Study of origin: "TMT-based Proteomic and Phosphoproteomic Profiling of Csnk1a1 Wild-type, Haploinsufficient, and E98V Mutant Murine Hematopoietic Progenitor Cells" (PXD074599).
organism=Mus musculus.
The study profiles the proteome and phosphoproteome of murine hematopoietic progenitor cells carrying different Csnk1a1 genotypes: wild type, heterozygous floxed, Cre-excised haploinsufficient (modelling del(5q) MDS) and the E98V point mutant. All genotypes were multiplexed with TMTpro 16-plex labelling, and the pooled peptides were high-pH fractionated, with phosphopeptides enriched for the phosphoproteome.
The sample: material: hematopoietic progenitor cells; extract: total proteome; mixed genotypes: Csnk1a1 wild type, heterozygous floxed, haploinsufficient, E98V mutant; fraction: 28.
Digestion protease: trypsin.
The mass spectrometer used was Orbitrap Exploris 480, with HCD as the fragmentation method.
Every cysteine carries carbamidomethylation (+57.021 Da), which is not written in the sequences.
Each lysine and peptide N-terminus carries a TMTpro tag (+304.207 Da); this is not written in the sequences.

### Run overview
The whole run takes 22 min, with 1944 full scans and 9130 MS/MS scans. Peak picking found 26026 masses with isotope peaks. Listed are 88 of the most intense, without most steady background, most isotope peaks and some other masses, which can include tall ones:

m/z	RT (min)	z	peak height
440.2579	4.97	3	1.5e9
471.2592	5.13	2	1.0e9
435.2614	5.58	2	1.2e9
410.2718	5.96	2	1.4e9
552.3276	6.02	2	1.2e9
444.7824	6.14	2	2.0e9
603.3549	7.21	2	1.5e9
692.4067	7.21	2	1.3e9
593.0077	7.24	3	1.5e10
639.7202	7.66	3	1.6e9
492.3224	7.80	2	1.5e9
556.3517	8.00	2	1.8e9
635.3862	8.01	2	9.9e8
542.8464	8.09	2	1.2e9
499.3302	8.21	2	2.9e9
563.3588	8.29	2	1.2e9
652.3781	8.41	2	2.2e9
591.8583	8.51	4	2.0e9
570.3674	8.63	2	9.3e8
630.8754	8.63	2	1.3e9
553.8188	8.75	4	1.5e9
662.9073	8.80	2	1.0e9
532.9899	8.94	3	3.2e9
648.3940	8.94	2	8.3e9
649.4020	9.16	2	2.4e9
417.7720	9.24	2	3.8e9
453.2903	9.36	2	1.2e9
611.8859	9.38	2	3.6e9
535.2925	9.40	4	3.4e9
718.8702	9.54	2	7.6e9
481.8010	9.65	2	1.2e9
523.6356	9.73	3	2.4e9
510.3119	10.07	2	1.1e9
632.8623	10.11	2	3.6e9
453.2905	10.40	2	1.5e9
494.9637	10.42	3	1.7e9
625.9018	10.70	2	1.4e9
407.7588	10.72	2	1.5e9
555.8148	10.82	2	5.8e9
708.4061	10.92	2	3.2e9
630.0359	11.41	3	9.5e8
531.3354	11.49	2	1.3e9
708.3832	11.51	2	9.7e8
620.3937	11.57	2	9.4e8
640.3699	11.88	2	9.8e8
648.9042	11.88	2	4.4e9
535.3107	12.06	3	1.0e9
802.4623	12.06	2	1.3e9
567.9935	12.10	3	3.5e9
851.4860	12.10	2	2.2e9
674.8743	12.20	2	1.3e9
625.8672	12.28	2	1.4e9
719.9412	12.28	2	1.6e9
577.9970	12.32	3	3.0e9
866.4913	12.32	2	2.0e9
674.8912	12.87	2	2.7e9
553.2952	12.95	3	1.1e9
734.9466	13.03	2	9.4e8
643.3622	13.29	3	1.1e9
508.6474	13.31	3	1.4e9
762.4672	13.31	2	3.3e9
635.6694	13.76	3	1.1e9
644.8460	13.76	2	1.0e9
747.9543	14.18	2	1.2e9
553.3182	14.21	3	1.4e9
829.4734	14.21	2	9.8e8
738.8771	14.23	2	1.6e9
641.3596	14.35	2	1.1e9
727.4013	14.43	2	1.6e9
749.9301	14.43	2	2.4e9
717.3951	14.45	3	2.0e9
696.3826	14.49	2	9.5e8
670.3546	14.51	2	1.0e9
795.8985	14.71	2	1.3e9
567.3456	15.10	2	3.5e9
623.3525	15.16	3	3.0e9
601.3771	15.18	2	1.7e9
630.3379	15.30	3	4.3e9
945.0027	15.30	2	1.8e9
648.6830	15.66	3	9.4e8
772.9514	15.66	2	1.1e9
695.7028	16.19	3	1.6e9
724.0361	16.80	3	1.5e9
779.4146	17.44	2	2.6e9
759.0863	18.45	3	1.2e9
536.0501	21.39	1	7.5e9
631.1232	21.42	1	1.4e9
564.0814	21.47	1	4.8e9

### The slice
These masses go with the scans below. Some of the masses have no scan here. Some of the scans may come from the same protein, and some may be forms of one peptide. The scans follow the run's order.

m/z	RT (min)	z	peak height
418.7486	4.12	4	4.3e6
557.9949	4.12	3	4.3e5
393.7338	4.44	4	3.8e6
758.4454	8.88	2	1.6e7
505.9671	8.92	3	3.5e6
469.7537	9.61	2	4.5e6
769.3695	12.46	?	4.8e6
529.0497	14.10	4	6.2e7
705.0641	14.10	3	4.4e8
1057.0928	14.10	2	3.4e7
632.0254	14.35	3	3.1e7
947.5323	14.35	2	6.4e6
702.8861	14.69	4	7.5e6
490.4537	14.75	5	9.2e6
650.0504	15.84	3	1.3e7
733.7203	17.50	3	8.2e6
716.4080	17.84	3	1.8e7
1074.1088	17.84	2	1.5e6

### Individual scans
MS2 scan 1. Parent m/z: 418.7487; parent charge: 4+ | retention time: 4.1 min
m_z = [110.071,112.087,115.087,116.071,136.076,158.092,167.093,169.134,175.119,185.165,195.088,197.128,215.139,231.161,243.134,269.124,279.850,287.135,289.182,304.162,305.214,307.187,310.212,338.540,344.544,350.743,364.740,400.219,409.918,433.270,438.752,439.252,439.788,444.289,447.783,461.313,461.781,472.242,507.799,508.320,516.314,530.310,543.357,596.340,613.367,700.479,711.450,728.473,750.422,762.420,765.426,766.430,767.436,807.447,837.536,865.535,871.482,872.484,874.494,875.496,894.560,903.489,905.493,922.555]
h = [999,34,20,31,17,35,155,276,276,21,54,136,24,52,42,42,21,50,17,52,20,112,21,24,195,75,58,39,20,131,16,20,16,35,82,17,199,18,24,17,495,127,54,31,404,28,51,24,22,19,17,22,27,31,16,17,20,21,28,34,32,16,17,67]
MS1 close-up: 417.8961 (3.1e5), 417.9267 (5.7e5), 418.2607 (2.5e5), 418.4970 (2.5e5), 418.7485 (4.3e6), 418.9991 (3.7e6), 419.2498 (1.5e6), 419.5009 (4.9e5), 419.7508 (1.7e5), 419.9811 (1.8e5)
Annotation:
175.119	y1
304.162	y2
516.314	y4
613.367	y5
307.187	y5²⁺
750.422	y6
807.447	y7
461.313	b1
231.161	b1²⁺
728.473	b4
364.740	b4²⁺
865.535	b5
433.270	b5²⁺
289.182	b5³⁺
922.555	b6
461.781	b6²⁺
530.310	b7²⁺
158.092	y1-NH3
287.135	y2-NH3
400.219	y3-NH3
596.340	y5-NH3
543.357	b2-NH3
711.450	b4-NH3
700.479	a4
837.536	a5
894.560	a6
167.093	HG-CO internal
169.134	VP-CO internal
195.088	HG internal
197.128	VP internal
215.139	IE-CO internal
243.134	IE internal
310.212	PVI internal
439.252	PVIE internal
110.071	immonium H
112.087	immonium R-NH3
305.214	intact tag
Suggested sequence: RVPAHGHPVIER
Match confidence: 99%
Could also be: n/a
Source protein: Something about silencing protein 10 (Utp3, Q9JI13)

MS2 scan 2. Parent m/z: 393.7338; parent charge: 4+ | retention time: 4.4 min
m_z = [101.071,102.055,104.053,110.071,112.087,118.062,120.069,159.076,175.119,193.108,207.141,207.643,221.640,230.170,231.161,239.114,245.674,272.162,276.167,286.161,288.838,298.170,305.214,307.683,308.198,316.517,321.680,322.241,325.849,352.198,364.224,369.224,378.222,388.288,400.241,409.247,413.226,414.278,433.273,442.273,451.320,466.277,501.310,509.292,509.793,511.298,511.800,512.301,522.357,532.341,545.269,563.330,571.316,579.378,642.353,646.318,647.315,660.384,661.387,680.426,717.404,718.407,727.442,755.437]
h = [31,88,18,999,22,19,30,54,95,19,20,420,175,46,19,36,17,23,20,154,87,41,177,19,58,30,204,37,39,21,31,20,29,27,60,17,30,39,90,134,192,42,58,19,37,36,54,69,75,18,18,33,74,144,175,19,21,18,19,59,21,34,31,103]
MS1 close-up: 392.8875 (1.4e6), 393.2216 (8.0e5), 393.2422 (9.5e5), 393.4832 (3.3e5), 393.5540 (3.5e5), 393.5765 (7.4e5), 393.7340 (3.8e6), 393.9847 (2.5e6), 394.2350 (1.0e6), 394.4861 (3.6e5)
Annotation:
451.320	y1
522.357	y2
579.378	y3
680.426	y4
409.247	y5²⁺
501.310	y7²⁺
442.273	b1
221.640	b1²⁺
571.316	b2
286.161	b2²⁺
642.353	b3
321.680	b3²⁺
755.437	b4
378.222	b4²⁺
298.170	b5³⁺
400.241	y5-H2O²⁺
414.278	a1
727.442	a4
159.076	TG internal
239.114	HT internal
352.198	IHT internal
102.055	immonium E
110.071	immonium H
305.214	intact tag
Suggested sequence: HEAIHTGAK
Match confidence: 99%
Could also be: n/a
Source protein: Myc-associated zinc finger protein (Maz, P56671)

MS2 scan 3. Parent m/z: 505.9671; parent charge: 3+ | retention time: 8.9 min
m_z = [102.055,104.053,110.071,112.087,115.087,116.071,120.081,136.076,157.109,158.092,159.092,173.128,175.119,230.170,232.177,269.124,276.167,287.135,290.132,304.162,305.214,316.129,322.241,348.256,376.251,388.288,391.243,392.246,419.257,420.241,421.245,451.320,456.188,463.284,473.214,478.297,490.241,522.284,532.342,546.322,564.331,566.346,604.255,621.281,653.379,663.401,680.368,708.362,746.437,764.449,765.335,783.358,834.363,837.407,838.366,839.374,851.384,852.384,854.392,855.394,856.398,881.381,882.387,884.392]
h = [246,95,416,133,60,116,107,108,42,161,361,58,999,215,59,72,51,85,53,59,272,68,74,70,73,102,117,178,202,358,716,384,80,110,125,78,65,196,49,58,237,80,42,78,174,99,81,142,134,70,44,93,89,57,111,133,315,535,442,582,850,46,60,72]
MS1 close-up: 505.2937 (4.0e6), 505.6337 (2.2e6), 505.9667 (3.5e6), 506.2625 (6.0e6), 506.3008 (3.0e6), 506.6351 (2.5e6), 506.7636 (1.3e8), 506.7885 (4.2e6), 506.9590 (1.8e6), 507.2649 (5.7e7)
Annotation:
451.320	y1
566.346	y2
653.379	y3
392.246	b1
463.284	b2
564.331	b3
663.401	b4
764.449	b5
546.322	b3-H2O
746.437	b5-H2O
305.214	intact tag
Suggested sequence: SATVTVSDK
Match confidence: 90%
Could also be: n/a
Source protein: Type II inositol 1,4,5-trisphosphate 5-phosphatase (Inpp5b, Q8K337)

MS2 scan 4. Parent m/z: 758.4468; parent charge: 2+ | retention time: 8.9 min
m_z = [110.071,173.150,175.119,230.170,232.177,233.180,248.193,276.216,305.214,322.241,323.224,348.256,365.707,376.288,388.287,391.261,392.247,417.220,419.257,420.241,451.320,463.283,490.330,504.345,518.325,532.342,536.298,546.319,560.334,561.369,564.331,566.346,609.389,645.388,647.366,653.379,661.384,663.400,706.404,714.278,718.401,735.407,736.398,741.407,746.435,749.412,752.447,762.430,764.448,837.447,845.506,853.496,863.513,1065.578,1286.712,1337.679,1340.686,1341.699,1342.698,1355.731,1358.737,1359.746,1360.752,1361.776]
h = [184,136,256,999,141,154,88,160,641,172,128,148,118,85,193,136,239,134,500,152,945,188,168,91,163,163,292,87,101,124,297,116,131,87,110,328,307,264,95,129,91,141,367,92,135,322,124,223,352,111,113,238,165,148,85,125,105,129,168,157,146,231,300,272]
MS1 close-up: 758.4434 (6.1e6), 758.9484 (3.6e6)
Same neutral mass as scan 3, in a different charge state and at about the same time. The peaks in common include that scan's b1, b2, b3, b4, b5, y1, y2 and y3.
Annotation:
451.320	y1
566.346	y2
653.379	y3
752.447	y4
853.496	y5
392.247	b1
463.283	b2
564.331	b3
663.400	b4
764.448	b5
863.513	b6
1065.578	b8
546.319	b3-H2O
645.388	b4-H2O
746.435	b5-H2O
845.506	b6-H2O
305.214	intact tag
Suggested sequence: SATVTVSDK
Match confidence: 99%
Could also be: n/a
Source protein: Type II inositol 1,4,5-trisphosphate 5-phosphatase (Inpp5b, Q8K337)

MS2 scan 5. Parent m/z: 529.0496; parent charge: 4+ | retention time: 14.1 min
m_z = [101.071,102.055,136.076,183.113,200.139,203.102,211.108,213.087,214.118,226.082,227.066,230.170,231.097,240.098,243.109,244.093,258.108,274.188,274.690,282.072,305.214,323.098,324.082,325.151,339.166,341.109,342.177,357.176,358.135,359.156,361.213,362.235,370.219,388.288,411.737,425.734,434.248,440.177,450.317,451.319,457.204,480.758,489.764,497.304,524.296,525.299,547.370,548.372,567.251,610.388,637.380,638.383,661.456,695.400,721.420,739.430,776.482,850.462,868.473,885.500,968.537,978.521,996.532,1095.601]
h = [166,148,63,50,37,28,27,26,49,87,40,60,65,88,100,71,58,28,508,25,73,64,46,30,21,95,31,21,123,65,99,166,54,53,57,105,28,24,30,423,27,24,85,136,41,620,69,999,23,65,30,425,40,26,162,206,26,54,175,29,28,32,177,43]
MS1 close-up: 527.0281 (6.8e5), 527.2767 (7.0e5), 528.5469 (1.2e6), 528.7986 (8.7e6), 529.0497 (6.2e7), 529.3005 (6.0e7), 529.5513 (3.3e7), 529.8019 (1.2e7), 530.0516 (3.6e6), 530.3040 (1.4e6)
Annotation:
451.319	y1
548.372	y2
274.690	y2²⁺
661.456	y3
776.482	y4
362.235	b1
525.299	b2
638.383	b3
739.430	b4
868.473	b5
996.532	b6
1095.601	b7
721.420	b4-H2O
850.462	b5-H2O
978.521	b6-H2O
497.304	a2
610.388	a3
968.537	a6
203.102	TE-CO internal
213.087	TE-H2O internal
214.118	VN internal
231.097	TE internal
240.098	EQ-H2O internal
243.109	NQ internal
244.093	QD internal
258.108	EQ internal
339.166	EQV-H2O internal
342.177	QVN internal
357.176	EQV internal
358.135	NQD internal
359.156	TEQ internal
457.204	VNQD internal
101.071	immonium Q
102.055	immonium E
136.076	immonium Y
305.214	intact tag
Suggested sequence: GYLTEQVNQDLPK
Match confidence: 99%
Could also be: n/a
Source protein: Phosphoenolpyruvate carboxykinase [GTP], mitochondrial (Pck2, Q8BH04)

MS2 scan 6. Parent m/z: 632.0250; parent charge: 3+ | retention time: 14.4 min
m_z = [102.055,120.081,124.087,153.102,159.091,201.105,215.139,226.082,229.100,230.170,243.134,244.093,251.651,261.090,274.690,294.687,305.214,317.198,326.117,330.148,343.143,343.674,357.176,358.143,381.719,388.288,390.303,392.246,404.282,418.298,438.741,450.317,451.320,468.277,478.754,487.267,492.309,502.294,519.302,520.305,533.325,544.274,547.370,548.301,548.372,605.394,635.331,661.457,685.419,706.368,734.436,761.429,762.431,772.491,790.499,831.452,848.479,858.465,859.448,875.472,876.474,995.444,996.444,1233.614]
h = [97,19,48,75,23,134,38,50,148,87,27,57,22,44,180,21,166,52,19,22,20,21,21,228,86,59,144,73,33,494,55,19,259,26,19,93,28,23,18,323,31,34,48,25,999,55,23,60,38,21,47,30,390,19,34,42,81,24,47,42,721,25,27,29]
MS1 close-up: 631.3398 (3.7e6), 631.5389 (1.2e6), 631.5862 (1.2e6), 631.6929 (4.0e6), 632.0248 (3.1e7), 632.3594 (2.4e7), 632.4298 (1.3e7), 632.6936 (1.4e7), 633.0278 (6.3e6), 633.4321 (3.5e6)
Annotation:
451.320	y1
548.372	y2
274.690	y2²⁺
661.457	y3
790.499	y4
392.246	b1
520.305	b2
762.431	b4
876.474	b5
1233.614	b8
772.491	y4-H2O
502.294	b2-H2O
858.465	b5-H2O
859.448	b5-NH3
492.309	a2
605.394	a3
734.436	a4
848.479	a5
201.105	PM-CO internal
215.139	LE-CO internal
226.082	EN-H2O internal
229.100	PM internal
243.134	LE internal
244.093	EN internal
261.090	ME internal
343.143	NPM internal
357.176	LEN internal
358.143	PME internal
102.055	immonium E
305.214	intact tag
Suggested sequence: SQLENPMEIPK
Match confidence: 99%
Could also be: n/a
Source protein: Type II inositol 1,4,5-trisphosphate 5-phosphatase (Inpp5b, Q8K337)

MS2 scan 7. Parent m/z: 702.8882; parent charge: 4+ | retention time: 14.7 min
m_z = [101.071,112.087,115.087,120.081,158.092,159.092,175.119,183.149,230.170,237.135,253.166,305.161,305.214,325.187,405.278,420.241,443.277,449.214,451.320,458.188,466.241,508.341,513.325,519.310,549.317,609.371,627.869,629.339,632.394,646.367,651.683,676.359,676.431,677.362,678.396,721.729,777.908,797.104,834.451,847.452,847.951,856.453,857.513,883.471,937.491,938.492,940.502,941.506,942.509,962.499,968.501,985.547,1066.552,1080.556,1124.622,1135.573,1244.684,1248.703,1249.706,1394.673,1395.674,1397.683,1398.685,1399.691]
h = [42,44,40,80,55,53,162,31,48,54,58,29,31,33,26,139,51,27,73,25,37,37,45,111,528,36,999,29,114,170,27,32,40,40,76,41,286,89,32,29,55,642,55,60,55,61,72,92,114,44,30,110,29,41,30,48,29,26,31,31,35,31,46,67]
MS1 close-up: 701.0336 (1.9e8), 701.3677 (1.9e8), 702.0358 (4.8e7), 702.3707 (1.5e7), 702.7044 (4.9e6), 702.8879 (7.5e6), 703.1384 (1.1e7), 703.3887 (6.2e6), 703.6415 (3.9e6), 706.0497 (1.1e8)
Annotation:
175.119	y1
549.317	y4
646.367	y5
985.547	y8
627.869	y10²⁺
856.453	y15²⁺
962.499	y17²⁺
797.104	y21³⁺
420.241	b1
519.310	b2
632.394	b3
443.277	b5²⁺
777.908	b12²⁺
834.451	b13²⁺
651.683	b15³⁺
721.729	b17³⁺
158.092	y1-NH3
305.161	y2-NH3
629.339	y5-NH3
1124.622	y9-NH3
847.452	y15-H2O²⁺
847.951	y15-NH3²⁺
1080.556	y19-NH3²⁺
325.187	PVQ internal
458.188	PGTSD internal
466.241	PRPD internal
101.071	immonium Q
112.087	immonium R-NH3
120.081	immonium F
305.214	intact tag
Suggested sequence: DVIPRPDPGTSDLREPLPVQFR
Match confidence: 99%
Could also be: n/a
Source protein: E3 ubiquitin-protein ligase BRE1B (Rnf40, Q3U319)

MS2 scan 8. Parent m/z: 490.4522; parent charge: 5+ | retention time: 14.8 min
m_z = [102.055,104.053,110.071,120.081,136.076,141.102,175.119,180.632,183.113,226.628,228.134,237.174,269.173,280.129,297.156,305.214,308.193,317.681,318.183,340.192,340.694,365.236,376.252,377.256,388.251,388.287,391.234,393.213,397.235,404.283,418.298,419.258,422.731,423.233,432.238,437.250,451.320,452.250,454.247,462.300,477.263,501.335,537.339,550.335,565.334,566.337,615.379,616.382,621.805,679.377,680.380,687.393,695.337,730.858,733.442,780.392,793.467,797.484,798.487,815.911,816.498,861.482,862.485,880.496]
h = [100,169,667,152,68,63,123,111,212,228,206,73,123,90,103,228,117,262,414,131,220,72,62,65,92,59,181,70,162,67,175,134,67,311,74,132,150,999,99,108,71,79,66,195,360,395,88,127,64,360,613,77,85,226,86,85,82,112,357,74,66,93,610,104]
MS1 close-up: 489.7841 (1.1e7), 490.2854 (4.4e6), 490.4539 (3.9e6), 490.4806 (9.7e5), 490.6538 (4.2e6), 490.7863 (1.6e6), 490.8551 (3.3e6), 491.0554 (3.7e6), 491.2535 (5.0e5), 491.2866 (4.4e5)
Annotation:
175.119	y1
437.250	y3
550.335	y4
687.393	y5
477.263	b2
621.805	b8²⁺
695.337	b9²⁺
730.858	b10²⁺
780.392	b11²⁺
815.911	b12²⁺
102.055	immonium E
104.053	immonium M
110.071	immonium H
120.081	immonium F
136.076	immonium Y
305.214	intact tag
Suggested sequence: DGHLDRDEFAVAMHLVYR
Match confidence: 99%
Could also be: n/a
Source protein: Epidermal growth factor receptor substrate 15-like 1 (Eps15l1, Q60902)

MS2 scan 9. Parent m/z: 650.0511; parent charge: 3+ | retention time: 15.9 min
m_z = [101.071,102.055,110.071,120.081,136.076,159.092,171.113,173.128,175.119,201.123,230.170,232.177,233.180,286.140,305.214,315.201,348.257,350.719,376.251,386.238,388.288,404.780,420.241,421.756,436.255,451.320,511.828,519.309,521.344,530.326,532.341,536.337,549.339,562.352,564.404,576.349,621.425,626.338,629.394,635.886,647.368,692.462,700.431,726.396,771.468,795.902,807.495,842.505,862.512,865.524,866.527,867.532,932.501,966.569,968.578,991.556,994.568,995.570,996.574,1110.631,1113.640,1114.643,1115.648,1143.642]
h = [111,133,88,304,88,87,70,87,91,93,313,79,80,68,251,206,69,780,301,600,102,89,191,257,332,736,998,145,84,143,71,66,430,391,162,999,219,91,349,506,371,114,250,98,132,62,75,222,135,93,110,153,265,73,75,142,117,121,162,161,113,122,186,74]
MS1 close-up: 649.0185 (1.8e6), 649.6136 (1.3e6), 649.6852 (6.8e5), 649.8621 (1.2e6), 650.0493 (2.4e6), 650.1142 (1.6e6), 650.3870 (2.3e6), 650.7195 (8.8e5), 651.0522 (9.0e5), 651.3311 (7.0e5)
Annotation:
451.320	y1
564.404	y2
621.425	y3
692.462	y4
807.495	y5
376.251	b1
530.326	b3
629.394	b4
700.431	b5
771.468	b6
842.505	b7
348.257	a1
102.055	immonium E
305.214	intact tag
Suggested sequence: APGVAAAVAEDAGLK
Match confidence: 99%
Could also be: n/a
Source protein: DCN1-like protein 5 (Dcun1d5, Q9CXV9)

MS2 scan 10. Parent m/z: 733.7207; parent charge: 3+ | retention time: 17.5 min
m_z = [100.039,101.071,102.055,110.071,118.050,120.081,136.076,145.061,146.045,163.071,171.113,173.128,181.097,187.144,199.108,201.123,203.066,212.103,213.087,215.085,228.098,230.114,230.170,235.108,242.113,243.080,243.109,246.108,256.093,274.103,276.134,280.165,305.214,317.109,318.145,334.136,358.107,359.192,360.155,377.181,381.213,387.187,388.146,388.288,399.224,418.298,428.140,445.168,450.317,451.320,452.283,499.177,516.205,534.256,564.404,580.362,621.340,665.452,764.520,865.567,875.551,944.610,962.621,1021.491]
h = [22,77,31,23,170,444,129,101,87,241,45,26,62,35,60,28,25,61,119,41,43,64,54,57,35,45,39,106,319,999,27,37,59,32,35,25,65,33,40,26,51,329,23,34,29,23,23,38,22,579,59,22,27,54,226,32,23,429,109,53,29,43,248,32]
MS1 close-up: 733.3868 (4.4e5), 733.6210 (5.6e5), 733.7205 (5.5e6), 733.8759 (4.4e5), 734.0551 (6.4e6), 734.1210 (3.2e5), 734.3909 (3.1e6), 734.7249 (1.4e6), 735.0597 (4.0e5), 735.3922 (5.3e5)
Annotation: none made
Suggested sequence: none found

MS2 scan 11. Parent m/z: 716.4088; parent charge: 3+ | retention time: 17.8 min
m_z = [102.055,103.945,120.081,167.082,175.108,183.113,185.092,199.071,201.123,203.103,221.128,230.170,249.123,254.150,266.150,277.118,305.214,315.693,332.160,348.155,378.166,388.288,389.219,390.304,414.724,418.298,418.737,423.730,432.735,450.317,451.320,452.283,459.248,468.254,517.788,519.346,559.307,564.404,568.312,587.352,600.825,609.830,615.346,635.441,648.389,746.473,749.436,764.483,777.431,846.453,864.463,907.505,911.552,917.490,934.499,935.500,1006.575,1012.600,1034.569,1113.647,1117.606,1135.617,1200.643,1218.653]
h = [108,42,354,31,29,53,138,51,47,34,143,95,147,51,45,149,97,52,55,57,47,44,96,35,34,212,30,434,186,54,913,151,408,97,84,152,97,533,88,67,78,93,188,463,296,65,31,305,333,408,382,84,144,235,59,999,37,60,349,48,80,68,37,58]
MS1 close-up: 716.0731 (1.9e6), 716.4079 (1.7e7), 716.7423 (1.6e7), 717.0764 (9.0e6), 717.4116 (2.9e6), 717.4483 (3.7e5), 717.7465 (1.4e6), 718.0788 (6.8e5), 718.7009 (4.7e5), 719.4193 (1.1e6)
Annotation:
451.320	y1
564.404	y2
635.441	y3
764.483	y4
911.552	y5
1012.600	y6
1113.647	y7
418.298	b1
519.346	b2
648.389	b3
777.431	b4
864.463	b5
935.500	b6
1034.569	b7
1135.617	b8
746.473	y4-H2O
846.453	b5-H2O
917.490	b6-H2O
1117.606	b8-H2O
1218.653	b9-H2O
390.304	a1
749.436	a4
907.505	a6
1006.575	a7
175.108	TT-CO internal
183.113	VT-H2O internal
185.092	TT-H2O internal
201.123	VT internal
203.103	TT internal
221.128	TF-CO internal
249.123	TF internal
277.118	FE internal
348.155	FEA internal
378.166	TFE internal
102.055	immonium E
120.081	immonium F
305.214	intact tag
Suggested sequence: ITEESAVTTFEALK
Match confidence: 99%
Could also be: n/a
Source protein: E3 ubiquitin-protein ligase Rnf220 (Rnf220, Q6PDX6)

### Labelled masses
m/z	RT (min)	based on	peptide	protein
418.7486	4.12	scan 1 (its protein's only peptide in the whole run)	RVPAHGHPVIER	Utp3 (rests on one peptide)
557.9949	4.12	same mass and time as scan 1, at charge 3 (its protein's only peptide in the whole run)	RVPAHGHPVIER	Utp3 (rests on one peptide)
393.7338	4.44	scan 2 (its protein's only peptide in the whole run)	HEAIHTGAK	Maz (rests on one peptide)
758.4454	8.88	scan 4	SATVTVSDK	Inpp5b
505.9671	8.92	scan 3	SATVTVSDK	Inpp5b
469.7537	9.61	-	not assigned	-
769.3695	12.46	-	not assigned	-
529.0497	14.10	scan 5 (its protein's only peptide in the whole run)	GYLTEQVNQDLPK	Pck2 (rests on one peptide)
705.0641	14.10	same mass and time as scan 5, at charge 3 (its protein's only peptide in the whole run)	GYLTEQVNQDLPK	Pck2 (rests on one peptide)
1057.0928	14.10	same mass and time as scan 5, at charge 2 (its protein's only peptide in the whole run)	GYLTEQVNQDLPK	Pck2 (rests on one peptide)
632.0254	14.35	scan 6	SQLENPMEIPK	Inpp5b
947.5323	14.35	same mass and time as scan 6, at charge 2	SQLENPMEIPK	Inpp5b
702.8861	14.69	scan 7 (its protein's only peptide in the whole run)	DVIPRPDPGTSDLREPLPVQFR	Rnf40 (rests on one peptide)
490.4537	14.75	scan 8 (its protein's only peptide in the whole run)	DGHLDRDEFAVAMHLVYR	Eps15l1 (rests on one peptide)
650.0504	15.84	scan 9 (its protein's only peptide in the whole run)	APGVAAAVAEDAGLK	Dcun1d5 (rests on one peptide)
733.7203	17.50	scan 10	not assigned	-
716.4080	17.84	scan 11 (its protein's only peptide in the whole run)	ITEESAVTTFEALK	Rnf220 (rests on one peptide)
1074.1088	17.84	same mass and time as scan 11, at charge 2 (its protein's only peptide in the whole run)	ITEESAVTTFEALK	Rnf220 (rests on one peptide)

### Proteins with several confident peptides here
- Scans 3, 4 and 6: 2 peptides of Type II inositol 1,4,5-trisphosphate 5-phosphatase (Inpp5b, Q8K337). These scans cover residues 304-312 and 821-831 of its 993 residues.